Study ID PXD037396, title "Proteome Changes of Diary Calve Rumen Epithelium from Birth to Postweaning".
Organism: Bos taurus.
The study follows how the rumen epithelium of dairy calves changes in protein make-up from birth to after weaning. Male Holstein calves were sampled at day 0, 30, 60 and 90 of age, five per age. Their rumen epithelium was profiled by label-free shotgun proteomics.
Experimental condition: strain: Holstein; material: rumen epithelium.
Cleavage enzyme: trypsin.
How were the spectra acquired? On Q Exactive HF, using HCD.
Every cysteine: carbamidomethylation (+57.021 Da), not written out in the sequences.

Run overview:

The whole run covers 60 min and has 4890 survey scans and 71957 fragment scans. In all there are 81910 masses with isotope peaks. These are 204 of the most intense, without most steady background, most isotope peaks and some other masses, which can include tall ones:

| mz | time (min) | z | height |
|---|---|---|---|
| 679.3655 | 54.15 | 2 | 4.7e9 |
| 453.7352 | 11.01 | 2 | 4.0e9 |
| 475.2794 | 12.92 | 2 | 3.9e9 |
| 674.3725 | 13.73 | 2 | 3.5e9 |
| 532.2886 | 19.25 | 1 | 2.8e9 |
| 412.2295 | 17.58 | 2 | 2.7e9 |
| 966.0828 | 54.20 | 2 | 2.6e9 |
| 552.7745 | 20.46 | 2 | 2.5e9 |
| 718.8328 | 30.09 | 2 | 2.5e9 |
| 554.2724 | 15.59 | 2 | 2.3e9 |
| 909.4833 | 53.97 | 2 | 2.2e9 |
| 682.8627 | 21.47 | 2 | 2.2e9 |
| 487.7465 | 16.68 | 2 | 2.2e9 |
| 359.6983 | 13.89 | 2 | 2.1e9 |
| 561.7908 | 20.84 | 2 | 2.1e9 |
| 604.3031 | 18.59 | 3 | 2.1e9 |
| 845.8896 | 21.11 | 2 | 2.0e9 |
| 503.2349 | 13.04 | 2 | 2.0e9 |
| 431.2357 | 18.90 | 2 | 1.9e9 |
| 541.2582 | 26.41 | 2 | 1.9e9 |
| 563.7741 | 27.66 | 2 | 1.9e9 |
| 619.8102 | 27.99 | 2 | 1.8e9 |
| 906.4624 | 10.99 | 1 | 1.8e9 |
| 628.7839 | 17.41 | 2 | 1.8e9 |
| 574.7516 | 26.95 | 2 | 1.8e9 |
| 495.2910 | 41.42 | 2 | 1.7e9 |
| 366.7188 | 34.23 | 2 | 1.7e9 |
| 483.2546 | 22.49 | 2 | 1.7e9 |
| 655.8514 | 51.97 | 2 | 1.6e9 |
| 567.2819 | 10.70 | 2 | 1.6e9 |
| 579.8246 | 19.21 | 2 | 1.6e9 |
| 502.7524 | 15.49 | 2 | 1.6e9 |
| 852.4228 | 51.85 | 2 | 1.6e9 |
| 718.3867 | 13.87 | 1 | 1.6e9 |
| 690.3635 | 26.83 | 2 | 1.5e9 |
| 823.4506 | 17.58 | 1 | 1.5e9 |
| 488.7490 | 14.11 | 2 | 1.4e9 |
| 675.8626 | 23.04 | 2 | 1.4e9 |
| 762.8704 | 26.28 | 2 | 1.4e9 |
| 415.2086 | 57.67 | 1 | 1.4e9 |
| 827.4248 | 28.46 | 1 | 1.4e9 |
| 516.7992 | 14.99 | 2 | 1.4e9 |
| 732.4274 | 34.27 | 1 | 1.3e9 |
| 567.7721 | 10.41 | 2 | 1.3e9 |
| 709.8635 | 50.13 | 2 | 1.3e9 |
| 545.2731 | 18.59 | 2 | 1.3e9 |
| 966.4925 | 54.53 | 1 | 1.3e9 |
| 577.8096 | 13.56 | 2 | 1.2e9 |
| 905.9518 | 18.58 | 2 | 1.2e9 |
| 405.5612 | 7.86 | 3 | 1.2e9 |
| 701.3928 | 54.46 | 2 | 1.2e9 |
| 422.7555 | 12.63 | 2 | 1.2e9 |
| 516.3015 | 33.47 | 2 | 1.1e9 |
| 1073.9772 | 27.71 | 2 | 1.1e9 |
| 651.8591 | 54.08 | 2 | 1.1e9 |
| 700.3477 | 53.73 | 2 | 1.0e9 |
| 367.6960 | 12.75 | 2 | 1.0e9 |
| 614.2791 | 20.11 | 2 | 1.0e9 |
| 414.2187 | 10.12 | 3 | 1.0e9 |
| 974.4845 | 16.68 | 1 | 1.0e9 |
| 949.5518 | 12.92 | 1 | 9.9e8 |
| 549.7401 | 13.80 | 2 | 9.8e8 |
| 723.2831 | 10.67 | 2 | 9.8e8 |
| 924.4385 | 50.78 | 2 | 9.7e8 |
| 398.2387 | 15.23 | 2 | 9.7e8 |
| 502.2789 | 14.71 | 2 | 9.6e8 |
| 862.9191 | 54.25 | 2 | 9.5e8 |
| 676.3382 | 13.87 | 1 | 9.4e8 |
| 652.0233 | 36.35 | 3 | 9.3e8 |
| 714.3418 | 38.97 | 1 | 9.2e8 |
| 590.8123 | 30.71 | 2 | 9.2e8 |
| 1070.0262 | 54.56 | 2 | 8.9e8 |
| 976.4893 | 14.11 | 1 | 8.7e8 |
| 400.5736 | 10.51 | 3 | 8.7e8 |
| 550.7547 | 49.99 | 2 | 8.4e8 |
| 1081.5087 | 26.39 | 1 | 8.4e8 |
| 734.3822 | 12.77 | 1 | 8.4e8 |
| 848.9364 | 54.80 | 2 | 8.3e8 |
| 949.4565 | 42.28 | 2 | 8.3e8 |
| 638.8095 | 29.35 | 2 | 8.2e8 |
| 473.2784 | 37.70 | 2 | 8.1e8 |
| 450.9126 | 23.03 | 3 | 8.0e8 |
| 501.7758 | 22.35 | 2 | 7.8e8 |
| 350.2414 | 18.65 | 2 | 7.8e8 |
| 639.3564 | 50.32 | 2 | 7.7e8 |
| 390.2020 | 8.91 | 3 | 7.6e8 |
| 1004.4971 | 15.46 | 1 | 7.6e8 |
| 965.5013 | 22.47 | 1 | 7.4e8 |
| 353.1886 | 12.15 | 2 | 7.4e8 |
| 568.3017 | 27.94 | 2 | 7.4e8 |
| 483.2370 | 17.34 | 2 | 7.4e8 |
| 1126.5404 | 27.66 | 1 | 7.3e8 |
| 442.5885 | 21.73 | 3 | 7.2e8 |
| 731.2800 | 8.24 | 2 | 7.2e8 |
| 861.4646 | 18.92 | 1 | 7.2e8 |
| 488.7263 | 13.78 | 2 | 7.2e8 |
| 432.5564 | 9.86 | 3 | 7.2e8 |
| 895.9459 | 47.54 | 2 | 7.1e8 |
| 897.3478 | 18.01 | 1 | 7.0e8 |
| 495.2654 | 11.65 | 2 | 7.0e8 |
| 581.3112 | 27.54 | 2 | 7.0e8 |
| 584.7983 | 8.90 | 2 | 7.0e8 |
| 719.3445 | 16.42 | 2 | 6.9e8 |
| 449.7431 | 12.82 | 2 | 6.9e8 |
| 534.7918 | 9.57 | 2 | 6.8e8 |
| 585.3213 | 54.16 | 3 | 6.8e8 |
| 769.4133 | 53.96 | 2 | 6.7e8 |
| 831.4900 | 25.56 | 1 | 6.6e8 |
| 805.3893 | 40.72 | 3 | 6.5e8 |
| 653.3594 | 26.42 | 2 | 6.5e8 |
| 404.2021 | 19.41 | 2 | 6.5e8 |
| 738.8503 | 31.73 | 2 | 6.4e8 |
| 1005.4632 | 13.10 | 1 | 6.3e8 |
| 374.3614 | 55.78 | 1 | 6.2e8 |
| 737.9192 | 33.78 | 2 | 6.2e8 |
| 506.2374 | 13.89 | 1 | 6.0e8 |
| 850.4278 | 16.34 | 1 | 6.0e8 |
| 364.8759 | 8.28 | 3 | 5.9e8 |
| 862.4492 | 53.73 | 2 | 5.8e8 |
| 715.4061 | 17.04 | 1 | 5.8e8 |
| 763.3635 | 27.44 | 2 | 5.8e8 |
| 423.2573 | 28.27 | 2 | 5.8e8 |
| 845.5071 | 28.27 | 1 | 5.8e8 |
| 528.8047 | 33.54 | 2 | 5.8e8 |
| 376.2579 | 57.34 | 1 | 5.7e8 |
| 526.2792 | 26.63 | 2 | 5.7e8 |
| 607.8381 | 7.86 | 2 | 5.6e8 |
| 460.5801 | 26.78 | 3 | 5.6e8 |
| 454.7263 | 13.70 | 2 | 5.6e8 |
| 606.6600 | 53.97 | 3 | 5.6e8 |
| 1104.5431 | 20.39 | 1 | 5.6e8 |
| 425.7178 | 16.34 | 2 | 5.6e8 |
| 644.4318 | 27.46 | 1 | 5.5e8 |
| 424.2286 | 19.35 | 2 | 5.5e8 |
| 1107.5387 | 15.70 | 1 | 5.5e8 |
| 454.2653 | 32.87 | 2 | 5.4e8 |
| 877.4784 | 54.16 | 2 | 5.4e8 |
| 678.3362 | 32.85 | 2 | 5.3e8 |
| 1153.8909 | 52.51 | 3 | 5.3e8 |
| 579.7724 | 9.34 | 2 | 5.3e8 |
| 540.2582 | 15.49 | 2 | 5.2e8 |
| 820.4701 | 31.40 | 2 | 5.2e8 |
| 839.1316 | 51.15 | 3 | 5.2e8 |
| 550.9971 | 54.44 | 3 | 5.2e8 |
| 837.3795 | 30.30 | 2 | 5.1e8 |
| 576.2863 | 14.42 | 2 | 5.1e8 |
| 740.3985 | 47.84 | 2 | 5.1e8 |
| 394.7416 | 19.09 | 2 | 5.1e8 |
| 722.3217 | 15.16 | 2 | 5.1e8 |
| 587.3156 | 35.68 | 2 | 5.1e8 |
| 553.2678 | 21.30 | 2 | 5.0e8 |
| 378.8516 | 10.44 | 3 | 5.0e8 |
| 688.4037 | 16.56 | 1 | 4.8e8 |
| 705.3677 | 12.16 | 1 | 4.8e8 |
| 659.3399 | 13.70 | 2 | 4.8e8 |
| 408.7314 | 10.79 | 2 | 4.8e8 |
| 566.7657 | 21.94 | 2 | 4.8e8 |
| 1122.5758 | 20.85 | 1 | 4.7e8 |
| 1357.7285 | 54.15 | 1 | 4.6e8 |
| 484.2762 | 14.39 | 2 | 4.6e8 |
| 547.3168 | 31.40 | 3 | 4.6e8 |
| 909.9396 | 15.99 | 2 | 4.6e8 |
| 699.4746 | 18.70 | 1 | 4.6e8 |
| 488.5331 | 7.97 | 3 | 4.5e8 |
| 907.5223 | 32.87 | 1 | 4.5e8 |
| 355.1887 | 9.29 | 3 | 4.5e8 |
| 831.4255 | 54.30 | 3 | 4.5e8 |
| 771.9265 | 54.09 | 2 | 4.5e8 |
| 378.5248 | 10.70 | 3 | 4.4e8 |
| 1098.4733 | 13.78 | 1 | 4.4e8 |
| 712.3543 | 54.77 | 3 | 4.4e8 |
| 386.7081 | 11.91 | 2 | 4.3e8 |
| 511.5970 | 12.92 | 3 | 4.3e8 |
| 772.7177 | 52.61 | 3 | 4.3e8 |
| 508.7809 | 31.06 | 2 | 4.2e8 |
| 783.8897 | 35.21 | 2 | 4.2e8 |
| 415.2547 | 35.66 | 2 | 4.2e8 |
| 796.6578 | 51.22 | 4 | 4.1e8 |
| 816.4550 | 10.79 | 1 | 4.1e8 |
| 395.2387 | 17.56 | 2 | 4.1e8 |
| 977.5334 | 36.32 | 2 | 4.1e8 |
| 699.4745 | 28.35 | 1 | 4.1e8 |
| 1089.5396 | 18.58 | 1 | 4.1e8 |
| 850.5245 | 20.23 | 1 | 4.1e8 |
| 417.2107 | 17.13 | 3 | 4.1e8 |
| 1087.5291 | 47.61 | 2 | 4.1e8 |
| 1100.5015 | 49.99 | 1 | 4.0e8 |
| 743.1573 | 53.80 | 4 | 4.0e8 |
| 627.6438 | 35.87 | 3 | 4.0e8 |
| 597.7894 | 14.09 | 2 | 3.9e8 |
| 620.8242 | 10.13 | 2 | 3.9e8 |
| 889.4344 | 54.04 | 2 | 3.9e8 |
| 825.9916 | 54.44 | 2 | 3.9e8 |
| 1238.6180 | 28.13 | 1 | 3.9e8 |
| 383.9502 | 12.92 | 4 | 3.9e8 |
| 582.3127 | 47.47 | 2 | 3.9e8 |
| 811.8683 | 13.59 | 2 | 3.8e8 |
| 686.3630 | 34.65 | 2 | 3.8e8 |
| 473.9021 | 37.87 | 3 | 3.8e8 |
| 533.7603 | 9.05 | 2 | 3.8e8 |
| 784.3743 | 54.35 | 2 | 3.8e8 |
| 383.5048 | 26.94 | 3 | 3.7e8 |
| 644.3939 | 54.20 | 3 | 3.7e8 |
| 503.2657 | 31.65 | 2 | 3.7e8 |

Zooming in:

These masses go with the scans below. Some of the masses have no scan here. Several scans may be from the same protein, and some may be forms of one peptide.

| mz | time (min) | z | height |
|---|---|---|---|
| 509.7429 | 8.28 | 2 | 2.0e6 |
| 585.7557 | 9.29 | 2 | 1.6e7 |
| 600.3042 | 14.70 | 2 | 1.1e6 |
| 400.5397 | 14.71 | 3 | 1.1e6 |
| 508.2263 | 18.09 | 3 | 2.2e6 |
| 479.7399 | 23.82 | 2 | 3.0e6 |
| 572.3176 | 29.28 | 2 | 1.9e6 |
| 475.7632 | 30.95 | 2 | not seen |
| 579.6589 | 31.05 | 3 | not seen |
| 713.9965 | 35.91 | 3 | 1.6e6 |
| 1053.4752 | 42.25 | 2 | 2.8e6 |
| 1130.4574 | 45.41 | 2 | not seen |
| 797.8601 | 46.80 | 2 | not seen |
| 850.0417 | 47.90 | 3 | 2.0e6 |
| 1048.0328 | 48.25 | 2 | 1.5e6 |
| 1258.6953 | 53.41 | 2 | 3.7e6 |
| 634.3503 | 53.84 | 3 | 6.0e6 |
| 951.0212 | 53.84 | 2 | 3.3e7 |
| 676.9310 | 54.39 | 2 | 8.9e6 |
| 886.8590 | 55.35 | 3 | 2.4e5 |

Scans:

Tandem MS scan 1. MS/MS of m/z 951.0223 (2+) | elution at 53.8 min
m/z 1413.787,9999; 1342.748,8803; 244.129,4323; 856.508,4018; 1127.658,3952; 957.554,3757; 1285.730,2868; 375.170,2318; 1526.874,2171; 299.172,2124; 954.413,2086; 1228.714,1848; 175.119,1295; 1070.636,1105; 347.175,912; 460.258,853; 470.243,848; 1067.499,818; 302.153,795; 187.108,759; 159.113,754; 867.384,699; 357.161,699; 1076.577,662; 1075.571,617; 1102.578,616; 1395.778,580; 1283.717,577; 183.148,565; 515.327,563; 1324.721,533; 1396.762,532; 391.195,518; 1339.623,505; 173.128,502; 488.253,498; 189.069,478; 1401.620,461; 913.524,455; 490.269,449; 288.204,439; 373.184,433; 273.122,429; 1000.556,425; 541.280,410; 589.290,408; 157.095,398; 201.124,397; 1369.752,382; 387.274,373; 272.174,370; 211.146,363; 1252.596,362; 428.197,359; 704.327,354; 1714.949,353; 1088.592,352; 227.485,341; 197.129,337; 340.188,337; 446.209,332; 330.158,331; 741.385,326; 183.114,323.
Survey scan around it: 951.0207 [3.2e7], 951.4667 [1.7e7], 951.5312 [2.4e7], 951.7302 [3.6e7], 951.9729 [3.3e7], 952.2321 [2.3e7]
First choice: SVGMIAGGTGITPMLQVIR
How sure: 0.99
Protein: NADH-cytochrome b5 reductase 3 (CYB5R3, P07514)
Ion assignments:
  175.119 y1
  288.204 y2
  387.274 y3
  515.327 y4
  856.508 y7
  957.554 y8
  1070.636 y9
  1127.658 y10
  1228.714 y11
  1285.730 y12
  1342.748 y13
  1413.787 y14
  1526.874 y15
  1714.949 y17
  187.108 b2
  244.129 b3
  375.170 b4
  488.253 b5
  1395.778 y14-H2O
  1396.762 y14-NH3
  357.161 b4-H2O
  470.243 b5-H2O
  541.280 b6-H2O
  159.113 a2
  347.175 a4
  460.258 a5
  189.069 int. GM
  299.172 int. IAGG
  302.153 int. GMI

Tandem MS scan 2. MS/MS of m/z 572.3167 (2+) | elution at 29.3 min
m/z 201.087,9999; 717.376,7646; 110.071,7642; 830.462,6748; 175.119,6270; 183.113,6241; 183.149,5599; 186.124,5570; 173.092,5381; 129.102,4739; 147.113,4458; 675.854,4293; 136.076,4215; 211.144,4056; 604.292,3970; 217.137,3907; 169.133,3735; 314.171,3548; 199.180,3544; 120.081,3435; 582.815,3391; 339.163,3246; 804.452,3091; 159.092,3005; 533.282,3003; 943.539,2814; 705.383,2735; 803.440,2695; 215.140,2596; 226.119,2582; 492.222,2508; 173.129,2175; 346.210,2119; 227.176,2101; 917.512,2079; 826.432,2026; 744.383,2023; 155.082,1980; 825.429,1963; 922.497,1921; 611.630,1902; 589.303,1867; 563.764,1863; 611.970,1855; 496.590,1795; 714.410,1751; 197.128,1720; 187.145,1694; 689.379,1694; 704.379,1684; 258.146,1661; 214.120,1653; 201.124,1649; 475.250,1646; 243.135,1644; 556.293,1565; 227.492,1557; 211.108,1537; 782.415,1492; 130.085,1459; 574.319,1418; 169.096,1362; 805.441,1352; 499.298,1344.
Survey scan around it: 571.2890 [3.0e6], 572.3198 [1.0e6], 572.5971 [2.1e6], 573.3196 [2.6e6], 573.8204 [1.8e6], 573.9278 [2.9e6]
First choice: AEILLEEAQK
How sure: 0.99
Protein: Laminin subunit beta-1 (LAMB1, F1MNT4)
Ion assignments:
  147.113 y1
  346.210 y3
  475.250 y4
  604.292 y5
  717.376 y6
  830.462 y7
  943.539 y8
  201.087 b2
  314.171 b3
  129.102 y1-H2O
  130.085 y1-NH3
  258.146 y2-NH3
  173.092 a2

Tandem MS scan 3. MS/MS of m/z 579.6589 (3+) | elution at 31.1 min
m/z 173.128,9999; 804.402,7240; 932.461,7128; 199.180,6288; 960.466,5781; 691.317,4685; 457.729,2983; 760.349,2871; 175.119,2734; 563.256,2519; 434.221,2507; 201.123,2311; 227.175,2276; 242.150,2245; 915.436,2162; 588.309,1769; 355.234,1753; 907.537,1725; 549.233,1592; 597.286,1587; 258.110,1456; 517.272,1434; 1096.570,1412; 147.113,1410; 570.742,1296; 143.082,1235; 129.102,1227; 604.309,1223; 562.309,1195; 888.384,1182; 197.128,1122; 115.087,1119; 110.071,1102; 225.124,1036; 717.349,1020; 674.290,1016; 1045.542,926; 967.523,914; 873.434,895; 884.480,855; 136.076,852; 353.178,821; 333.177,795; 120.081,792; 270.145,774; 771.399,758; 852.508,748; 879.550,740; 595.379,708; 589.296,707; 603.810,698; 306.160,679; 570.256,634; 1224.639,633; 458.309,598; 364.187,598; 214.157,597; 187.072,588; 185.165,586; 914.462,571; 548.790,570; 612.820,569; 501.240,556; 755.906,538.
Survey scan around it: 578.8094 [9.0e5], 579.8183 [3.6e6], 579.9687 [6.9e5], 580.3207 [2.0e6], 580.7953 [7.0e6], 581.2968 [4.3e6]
First choice: LLLRPGEGALEAGTPSR
How sure: 0.90
Protein: TNF receptor-associated factor (TRAF2, E1B9D9)
Ion assignments:
  175.119 y1
  517.272 y5
  588.309 y6
  717.349 y7
  755.906 y15²⁺
  227.175 b2
  907.537 b9
  199.180 a2
Probably mixed in: LLQLQEQMR [z=2] - y2 306.160, b3 355.234, y4 563.256, y5 691.317, y6 804.402, y7 932.461, y8 1045.542

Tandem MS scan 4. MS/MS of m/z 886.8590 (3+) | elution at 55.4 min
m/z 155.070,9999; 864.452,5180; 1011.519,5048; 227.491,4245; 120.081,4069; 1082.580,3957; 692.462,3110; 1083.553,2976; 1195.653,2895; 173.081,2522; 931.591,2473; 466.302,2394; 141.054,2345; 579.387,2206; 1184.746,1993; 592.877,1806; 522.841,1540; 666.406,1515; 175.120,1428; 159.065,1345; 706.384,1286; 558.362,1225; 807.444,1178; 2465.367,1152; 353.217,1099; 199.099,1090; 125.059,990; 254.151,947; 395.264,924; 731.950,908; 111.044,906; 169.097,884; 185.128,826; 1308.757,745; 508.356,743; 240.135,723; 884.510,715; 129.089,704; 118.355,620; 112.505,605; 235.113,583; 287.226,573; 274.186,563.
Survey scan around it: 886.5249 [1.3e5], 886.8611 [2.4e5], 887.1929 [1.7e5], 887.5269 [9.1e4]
First choice: APALLLIPAALASFILAFGTGVEFVR with an M+1 precursor
How sure: 0.99
Protein: Nurim (NRM, Q32LM8)
Ion assignments:
  175.120 y1
  274.186 y2
  706.384 y6
  807.444 y7
  864.452 y8
  1011.519 y9
  1082.580 y10
  1195.653 y11
  1308.757 y12
  169.097 b2
  240.135 b3
  353.217 b4
  466.302 b5
  579.387 b6
  692.462 b7
  931.591 b10
  1184.746 b13-H2O
  185.128 int. AL
  395.264 int. PALL
  120.081 imm F

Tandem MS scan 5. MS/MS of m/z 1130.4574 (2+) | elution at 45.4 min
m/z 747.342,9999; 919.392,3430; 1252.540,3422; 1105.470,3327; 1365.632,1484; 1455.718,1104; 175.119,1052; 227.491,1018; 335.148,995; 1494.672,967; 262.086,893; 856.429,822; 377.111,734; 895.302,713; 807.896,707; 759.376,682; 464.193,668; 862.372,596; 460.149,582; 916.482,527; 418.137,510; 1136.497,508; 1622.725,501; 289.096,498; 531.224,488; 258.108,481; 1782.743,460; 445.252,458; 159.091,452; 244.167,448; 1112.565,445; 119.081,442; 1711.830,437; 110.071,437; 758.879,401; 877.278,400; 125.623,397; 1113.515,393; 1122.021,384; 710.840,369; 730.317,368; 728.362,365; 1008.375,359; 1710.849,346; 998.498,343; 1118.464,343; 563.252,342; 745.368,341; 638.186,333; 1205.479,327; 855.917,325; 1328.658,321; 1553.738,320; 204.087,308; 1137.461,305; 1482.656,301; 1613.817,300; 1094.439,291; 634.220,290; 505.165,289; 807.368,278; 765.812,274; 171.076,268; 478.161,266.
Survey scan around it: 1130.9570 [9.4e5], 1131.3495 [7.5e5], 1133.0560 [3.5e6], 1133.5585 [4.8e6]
First choice: TCSECQELFWGDPSVECR
How sure: 0.99
Protein: Laminin subunit beta-1 (LAMB1, F1MNT4)
Ion assignments:
  175.119 y1
  335.148 y2
  464.193 y3
  563.252 y4
  747.342 y6
  862.372 y7
  919.392 y8
  1105.470 y9
  1252.540 y10
  1365.632 y11
  1494.672 y12
  1622.725 y13
  1782.743 y14
  262.086 b2
  478.161 b4
  638.186 b5
  895.302 b7
  1008.375 b8
  730.317 y6-NH3
  460.149 b4-H2O
  877.278 b7-H2O
  258.108 int. QE
  289.096 int. CQ
  377.111 int. CSE
  418.137 int. ECQ
  531.224 int. CQEL
  159.091 imm W

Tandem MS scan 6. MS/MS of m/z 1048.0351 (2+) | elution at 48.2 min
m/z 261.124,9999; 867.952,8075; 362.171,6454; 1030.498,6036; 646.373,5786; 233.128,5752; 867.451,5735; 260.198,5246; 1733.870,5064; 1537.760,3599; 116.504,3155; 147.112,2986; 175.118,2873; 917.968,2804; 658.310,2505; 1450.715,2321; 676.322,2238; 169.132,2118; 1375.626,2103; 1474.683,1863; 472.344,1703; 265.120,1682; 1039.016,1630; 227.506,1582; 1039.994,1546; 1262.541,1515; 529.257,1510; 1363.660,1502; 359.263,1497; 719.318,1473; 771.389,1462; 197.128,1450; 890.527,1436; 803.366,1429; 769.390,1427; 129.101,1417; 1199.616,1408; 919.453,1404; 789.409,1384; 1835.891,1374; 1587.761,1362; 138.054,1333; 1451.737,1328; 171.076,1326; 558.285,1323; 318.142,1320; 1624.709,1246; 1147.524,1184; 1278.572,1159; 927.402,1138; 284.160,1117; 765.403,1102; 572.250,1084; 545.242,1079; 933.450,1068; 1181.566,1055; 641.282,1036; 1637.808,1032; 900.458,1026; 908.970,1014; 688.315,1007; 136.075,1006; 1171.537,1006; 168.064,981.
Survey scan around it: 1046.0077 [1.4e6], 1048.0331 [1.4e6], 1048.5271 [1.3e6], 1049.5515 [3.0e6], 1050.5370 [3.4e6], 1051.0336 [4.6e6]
First choice: PYTPVSSDDDKGFVDLVIK
How sure: 0.99
Protein: NADH-cytochrome b5 reductase 3 (CYB5R3, P07514)
Ion assignments:
  147.112 y1
  260.198 y2
  359.263 y3
  472.344 y4
  890.527 y8
  1450.715 y13
  1537.760 y14
  769.390 y14²⁺
  1733.870 y16
  867.451 y16²⁺
  917.968 y17²⁺
  261.124 b2
  362.171 b3
  558.285 b5
  1262.541 b12
  1835.891 b17
  129.101 y1-H2O
  908.970 y17-H2O²⁺
  803.366 b15-H2O²⁺
  233.128 a2
  1039.016 precursor-H2O²⁺
  169.132 int. PV-CO
  197.128 int. PV
  284.160 int. PVS
  136.075 imm Y
  867.952 y16²⁺ M+1

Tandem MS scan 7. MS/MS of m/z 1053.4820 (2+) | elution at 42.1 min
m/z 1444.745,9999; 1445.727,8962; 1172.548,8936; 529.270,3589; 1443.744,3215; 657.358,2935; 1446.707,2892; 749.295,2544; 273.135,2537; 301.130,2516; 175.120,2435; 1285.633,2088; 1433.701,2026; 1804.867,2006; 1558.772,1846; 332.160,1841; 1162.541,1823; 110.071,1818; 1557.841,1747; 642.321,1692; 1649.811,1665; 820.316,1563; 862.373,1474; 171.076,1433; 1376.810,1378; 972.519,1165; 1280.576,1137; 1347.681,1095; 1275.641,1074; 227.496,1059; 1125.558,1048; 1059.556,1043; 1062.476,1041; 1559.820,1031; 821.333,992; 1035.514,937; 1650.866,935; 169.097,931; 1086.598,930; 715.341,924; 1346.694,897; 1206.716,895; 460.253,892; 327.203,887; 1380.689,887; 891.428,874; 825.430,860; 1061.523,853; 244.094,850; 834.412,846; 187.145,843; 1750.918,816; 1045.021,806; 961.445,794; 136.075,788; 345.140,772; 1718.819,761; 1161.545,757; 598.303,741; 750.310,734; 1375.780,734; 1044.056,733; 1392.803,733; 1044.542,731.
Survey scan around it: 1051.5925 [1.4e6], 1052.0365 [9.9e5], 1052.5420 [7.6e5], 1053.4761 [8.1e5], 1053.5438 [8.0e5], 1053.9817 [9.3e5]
First choice: TTGQCLCLPNVIGQNCDR
How sure: 0.90
Protein: Laminin subunit beta-1 (LAMB1, F1MNT4)
Ion assignments:
  175.120 y1
  749.295 y6
  862.373 y7
  961.445 y8
  1172.548 y10
  1285.633 y11
  1558.772 y13
  821.333 b7
Probably mixed in: GGTPAYLPSSLSPQSSLPTSR [z=2] - y4 460.253, b11 1044.542, y13 1346.694, y14 1443.744

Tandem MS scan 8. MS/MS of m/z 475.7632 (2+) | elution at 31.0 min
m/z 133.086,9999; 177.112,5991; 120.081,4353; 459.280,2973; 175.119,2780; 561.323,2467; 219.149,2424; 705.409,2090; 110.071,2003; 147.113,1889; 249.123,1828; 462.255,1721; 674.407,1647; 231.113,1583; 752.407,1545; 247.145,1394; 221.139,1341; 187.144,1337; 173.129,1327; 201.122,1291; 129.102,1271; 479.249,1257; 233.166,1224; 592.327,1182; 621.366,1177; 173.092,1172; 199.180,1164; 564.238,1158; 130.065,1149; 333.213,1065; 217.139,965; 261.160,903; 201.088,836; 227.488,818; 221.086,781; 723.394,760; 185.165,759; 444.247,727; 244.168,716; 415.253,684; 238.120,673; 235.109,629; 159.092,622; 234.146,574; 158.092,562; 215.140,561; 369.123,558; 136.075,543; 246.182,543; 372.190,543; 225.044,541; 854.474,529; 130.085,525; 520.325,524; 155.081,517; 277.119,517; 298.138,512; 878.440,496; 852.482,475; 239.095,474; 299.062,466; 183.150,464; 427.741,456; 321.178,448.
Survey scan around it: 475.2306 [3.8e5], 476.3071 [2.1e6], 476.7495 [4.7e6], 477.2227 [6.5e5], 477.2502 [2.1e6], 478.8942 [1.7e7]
First choice: EFLVESVK
How sure: 0.99
Protein: Pinin (PNN, Q3SYT5)
Ion assignments:
  147.113 y1
  246.182 y2
  333.213 y3
  462.255 y4
  561.323 y5
  674.407 y6
  277.119 b2
  129.102 y1-H2O
  130.085 y1-NH3
  444.247 y4-H2O
  372.190 b3-H2O
  249.123 a2
  120.081 imm F

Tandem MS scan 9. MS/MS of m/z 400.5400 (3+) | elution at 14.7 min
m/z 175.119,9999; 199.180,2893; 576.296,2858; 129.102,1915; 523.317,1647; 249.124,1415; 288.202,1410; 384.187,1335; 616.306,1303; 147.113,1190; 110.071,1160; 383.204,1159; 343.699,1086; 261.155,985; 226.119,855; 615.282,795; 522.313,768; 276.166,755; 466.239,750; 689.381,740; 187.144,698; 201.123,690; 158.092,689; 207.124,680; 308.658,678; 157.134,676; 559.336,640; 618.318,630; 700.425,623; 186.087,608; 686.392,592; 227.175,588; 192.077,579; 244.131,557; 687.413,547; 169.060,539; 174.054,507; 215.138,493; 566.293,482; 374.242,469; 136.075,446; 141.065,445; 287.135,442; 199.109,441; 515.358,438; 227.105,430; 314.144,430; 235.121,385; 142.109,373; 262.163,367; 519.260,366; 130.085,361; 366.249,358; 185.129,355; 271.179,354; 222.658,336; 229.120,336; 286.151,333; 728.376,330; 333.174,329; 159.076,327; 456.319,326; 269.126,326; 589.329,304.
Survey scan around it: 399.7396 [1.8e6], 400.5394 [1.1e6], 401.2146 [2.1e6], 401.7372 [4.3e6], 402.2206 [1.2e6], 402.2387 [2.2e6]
First choice: DKEVISHDTR
How sure: 0.90
Protein: NADH-cytochrome b5 reductase 3 (CYB5R3, P07514)
Ion assignments:
  175.119 y1
  276.166 y2
  615.282 y5
  728.376 y6
  244.131 b2
  158.092 y1-NH3
  226.119 b2-H2O
  227.105 b2-NH3
  110.071 imm H

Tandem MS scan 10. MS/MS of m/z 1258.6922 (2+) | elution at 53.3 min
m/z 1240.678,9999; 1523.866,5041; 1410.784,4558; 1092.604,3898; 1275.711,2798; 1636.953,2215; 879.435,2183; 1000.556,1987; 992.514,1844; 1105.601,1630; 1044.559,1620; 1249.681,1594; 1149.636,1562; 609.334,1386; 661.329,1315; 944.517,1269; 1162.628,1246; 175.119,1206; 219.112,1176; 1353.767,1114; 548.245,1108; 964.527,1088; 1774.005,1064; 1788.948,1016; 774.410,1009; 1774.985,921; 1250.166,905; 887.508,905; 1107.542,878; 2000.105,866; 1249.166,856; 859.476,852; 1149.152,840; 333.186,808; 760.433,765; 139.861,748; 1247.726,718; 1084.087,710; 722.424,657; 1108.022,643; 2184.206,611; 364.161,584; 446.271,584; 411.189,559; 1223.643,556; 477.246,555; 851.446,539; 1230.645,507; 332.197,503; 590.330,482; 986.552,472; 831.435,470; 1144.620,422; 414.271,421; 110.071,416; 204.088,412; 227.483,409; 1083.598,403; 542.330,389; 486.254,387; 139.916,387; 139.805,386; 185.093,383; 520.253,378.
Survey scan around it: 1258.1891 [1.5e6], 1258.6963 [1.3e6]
First choice: FALPSPEHILGLPVGQHIYLSAR with an M+1 precursor
How sure: 0.99
Protein: NADH-cytochrome b5 reductase 3 (CYB5R3, P07514)
Ion assignments:
  175.119 y1
  333.186 y3
  446.271 y4
  609.334 y5
  722.424 y6
  859.476 y7
  1044.559 y9
  1240.678 y11
  1353.767 y12
  1410.784 y13
  1523.866 y14
  1636.953 y15
  1774.005 y16
  887.508 y16²⁺
  2000.105 y18
  1000.556 y18²⁺
  2184.206 y20
  1092.604 y20²⁺
  1149.152 y21²⁺
  219.112 b2
  332.197 b3
  879.435 b8
  992.514 b9
  1105.601 b10
  1162.628 b11
  1275.711 b12
  1223.643 y11-NH3
  1084.087 y20-NH3²⁺
  1144.620 b11-H2O
  1083.598 b20-NH3²⁺
  851.446 a8
  964.527 a9
  1249.681 precursor-NH3²⁺
  185.093 int. PS
  364.161 int. PEH
  411.189 int. PSPE
  477.246 int. PEHI
  548.245 int. PSPEH
  590.330 int. PEHIL
  661.329 int. PSPEHI
  110.071 imm H

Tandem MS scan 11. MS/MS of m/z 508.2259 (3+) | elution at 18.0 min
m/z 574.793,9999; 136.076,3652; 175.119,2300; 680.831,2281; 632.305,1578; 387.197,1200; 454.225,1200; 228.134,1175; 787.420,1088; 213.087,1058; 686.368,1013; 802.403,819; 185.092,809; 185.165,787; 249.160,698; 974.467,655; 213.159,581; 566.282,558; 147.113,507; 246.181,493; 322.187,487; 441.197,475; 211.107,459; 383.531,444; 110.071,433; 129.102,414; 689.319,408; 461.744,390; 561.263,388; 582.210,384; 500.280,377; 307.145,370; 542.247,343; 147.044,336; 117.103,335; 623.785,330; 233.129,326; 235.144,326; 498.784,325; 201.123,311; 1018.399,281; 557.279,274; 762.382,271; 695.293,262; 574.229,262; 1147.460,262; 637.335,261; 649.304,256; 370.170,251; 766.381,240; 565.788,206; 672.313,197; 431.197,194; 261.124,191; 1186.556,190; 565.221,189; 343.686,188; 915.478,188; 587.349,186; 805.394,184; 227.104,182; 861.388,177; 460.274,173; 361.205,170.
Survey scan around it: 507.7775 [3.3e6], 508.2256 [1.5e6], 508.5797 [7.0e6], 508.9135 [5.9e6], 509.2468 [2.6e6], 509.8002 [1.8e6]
First choice: LYVEGEHCDICK
How sure: 0.90
Protein: Laminin subunit beta-1 (LAMB1, F1MNT4)
Ion assignments:
  147.113 y1
  307.145 y2
  695.293 y5
  1018.399 y8
  1147.460 y9
  574.229 y9²⁺
  129.102 y1-H2O
  565.221 y9-H2O²⁺
  249.160 a2
  110.071 imm H
  136.076 imm Y

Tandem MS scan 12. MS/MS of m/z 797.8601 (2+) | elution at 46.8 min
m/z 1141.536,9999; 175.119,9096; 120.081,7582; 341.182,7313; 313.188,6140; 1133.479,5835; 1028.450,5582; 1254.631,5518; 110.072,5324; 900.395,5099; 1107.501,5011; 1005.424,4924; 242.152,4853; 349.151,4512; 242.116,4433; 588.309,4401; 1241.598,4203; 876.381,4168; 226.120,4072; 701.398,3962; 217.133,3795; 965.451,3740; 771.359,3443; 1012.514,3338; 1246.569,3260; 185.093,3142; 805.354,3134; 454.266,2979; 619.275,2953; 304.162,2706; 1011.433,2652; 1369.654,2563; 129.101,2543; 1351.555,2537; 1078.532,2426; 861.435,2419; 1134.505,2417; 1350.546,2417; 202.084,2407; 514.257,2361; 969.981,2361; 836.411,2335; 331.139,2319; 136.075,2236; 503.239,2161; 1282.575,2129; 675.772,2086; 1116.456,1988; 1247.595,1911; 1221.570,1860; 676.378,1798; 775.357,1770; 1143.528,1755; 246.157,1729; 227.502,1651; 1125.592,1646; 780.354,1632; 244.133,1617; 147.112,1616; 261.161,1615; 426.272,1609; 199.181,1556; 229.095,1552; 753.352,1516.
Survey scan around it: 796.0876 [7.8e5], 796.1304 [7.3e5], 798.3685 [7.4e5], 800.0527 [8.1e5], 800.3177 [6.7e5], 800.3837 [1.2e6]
First choice: NSFLQEAWGEEER
How sure: 0.99
Protein: Galectin (LGALS8, A0A3Q1M2G9)
Ion assignments:
  175.119 y1
  304.162 y2
  619.275 y5
  805.354 y6
  876.381 y7
  1005.424 y8
  1133.479 y9
  1246.569 y10
  202.084 b2
  349.151 b3
  1116.456 y9-NH3
  331.139 b3-H2O
  120.081 imm F

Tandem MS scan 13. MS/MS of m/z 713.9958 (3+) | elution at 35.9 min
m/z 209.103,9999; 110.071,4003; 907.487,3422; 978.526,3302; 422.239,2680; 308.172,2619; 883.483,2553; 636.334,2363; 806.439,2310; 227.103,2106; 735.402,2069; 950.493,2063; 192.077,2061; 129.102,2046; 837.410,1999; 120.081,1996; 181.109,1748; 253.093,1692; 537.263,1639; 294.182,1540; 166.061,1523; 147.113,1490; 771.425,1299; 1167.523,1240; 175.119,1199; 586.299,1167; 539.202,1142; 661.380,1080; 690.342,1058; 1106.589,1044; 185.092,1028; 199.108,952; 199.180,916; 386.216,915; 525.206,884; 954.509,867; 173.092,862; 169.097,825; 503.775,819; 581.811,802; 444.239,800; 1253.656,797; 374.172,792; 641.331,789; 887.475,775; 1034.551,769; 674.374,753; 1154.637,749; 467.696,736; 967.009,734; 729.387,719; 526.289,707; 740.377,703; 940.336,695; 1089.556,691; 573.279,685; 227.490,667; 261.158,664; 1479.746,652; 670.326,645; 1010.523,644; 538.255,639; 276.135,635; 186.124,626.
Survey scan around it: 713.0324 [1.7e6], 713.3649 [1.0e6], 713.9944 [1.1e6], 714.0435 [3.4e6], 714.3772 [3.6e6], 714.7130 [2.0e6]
First choice: DPDDHTVCHLLFANQTEK
How sure: 0.90
Protein: NADH-cytochrome b5 reductase 3 (CYB5R3, P07514)
Ion assignments:
  147.113 y1
  690.342 y6
  837.410 y7
  950.493 y8
  539.202 b9²⁺
  129.102 y1-H2O
  185.092 a2
  110.071 imm H
  120.081 imm F
Probably mixed in: AHVGKPAPEFQATAVVDGAFK [z=3] - b2 209.103, y2 294.182, b3 308.172, y4 422.239, y5 537.263, y6 636.334, b7 661.380, y7 735.402, y8 806.439, b9 887.475, y9 907.487, y10 978.526, y11 1106.589, y12 1253.656, y14 1479.746

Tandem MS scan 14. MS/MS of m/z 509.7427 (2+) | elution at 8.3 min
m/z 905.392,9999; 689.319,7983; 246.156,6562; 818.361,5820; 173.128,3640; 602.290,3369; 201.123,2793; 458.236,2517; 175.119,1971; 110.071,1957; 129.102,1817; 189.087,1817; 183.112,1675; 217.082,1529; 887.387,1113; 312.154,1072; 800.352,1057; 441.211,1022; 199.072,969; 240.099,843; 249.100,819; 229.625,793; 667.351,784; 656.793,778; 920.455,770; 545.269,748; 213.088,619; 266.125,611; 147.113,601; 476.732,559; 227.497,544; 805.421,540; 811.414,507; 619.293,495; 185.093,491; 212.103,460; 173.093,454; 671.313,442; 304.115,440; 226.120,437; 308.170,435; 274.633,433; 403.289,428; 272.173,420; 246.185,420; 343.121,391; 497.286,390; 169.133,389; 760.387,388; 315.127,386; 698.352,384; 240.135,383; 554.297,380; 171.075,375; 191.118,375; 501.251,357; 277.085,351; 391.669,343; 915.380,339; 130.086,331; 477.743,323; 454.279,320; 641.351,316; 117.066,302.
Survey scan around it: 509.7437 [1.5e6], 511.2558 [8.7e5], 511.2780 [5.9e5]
First choice: ISESGSPDAR
How sure: 0.99
Protein: Nurim (NRM, Q32LM8)
Ion assignments:
  175.119 y1
  246.156 y2
  458.236 y4
  545.269 y5
  602.290 y6
  689.319 y7
  818.361 y8
  905.392 y9
  201.123 b2
  441.211 y4-NH3
  671.313 y7-H2O
  800.352 y8-H2O
  887.387 y9-H2O
  183.112 b2-H2O
  312.154 b3-H2O
  173.128 a2
  185.093 int. SP
  189.087 int. SE-CO
  199.072 int. SE-H2O
  213.088 int. PD
  217.082 int. SE
  304.115 int. SES

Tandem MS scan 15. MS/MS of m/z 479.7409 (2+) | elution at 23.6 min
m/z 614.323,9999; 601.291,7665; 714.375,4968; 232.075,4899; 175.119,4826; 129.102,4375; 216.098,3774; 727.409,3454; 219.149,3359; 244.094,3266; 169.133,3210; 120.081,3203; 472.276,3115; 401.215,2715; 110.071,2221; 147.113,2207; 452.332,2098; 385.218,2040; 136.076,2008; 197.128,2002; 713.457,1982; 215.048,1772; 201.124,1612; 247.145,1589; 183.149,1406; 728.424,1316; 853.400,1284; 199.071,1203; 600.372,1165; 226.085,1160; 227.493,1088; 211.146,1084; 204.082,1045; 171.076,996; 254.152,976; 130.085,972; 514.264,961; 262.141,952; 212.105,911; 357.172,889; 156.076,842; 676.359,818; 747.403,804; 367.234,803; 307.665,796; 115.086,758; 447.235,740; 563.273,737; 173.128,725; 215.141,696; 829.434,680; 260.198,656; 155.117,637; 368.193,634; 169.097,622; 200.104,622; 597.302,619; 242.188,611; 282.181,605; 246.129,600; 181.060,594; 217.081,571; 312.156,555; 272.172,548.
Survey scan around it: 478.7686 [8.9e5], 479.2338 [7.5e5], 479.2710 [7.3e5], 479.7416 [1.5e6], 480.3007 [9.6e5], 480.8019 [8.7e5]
First choice: ACLPNLDR
How sure: 0.45
Protein: NADH-cytochrome b5 reductase 3 (CYB5R3, P07514), if the peptide is right
Ion assignments:
  175.119 y1
  614.323 y5
  307.665 y5²⁺
  727.409 y6
  232.075 b2
  385.218 y3-H2O
  597.302 y5-NH3
  204.082 a2

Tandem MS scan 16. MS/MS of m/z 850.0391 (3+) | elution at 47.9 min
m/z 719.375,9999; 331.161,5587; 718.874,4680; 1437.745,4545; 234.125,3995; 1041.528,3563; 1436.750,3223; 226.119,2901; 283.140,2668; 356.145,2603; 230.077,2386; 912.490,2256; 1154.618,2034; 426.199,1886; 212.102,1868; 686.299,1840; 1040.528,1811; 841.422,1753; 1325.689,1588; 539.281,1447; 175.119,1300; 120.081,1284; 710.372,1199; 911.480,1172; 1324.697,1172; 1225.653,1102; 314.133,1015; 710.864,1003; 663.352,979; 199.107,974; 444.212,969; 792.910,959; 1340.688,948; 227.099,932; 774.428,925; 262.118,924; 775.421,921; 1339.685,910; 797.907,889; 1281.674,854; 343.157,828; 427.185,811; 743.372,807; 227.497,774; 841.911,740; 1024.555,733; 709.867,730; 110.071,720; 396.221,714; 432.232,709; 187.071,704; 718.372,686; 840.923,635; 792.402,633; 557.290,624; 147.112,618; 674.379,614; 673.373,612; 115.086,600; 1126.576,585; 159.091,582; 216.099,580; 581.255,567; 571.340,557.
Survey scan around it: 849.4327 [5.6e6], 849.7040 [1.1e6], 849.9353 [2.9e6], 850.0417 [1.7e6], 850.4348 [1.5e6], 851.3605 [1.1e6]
First choice: no reliable match

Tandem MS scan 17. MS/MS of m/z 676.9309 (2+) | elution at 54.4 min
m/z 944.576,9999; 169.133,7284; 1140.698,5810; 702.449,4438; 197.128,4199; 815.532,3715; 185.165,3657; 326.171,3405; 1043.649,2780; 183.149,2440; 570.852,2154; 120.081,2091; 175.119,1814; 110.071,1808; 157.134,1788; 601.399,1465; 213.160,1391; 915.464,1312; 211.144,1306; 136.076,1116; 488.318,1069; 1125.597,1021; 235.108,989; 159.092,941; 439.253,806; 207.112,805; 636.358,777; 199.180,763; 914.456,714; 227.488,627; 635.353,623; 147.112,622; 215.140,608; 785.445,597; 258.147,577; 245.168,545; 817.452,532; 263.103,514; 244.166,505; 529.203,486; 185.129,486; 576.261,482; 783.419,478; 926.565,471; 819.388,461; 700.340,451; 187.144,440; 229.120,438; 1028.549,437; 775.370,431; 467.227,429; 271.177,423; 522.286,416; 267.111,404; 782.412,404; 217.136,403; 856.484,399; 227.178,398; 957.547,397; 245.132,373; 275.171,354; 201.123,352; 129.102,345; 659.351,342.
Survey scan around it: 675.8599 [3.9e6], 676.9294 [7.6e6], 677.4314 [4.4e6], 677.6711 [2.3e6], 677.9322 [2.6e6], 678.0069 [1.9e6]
First choice: IVPVEITISLLR
How sure: 0.99
Protein: UMP-CMP kinase (CMPK1, Q2KIW9)
Ion assignments:
  175.119 y1
  488.318 y4
  601.399 y5
  702.449 y6
  815.532 y7
  944.576 y8
  1043.649 y9
  1140.698 y10
  570.852 y10²⁺
  213.160 b2
  271.177 y2-NH3
  926.565 y8-H2O
  185.165 a2
  169.133 int. VP-CO
  187.144 int. IT-CO
  197.128 int. VP
  201.123 int. IS
  215.140 int. IT
  229.120 int. VE
  326.171 int. PVE
  439.253 int. PVEI

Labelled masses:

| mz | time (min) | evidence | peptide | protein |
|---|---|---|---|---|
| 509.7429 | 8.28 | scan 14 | ISESGSPDAR | NRM |
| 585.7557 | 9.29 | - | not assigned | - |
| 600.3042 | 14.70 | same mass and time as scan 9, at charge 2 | DKEVISHDTR | CYB5R3 |
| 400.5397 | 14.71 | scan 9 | DKEVISHDTR | CYB5R3 |
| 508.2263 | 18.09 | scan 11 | LYVEGEHCDICK | LAMB1 |
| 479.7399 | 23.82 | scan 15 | ACLPNLDR (only a guess) | CYB5R3, if the peptide is right |
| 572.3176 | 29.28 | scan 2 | AEILLEEAQK | LAMB1 |
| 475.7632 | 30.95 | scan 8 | EFLVESVK | PNN |
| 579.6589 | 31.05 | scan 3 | LLLRPGEGALEAGTPSR | TRAF2 |
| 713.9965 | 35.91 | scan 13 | DPDDHTVCHLLFANQTEK | CYB5R3 |
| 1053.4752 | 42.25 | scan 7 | TTGQCLCLPNVIGQNCDR | LAMB1 |
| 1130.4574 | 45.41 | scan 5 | TCSECQELFWGDPSVECR | LAMB1 |
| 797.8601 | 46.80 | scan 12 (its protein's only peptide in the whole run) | NSFLQEAWGEEER | LGALS8 (rests on one peptide) |
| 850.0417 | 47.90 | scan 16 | not assigned | - |
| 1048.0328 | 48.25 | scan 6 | PYTPVSSDDDKGFVDLVIK | CYB5R3 |
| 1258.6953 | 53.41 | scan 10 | FALPSPEHILGLPVGQHIYLSAR with an M+1 precursor | CYB5R3 |
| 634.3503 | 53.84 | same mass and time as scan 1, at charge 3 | SVGMIAGGTGITPMLQVIR | CYB5R3 |
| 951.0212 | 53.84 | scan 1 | SVGMIAGGTGITPMLQVIR | CYB5R3 |
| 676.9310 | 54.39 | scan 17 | IVPVEITISLLR | CMPK1 |
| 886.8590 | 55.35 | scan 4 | APALLLIPAALASFILAFGTGVEFVR with an M+1 precursor | NRM |

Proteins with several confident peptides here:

- Scans 1, 6, 9, 10 and 13: 5 peptides of NADH-cytochrome b5 reductase 3 (CYB5R3, P07514). These scans cover residues 49-58, 62-84, 93-111, 174-192 and 197-214 of its 301 residues. Scan 15 may belong here too.
- Scans 2, 5, 7 and 11: 4 peptides of Laminin subunit beta-1 (LAMB1, F1MNT4). These scans cover residues 430-441, 1050-1067, 1113-1130 and 1571-1580 of its 1786 residues.
- Scans 4 and 14: 2 peptides of Nurim (NRM, Q32LM8). These scans cover residues 2-27 and 38-47 of its 262 residues.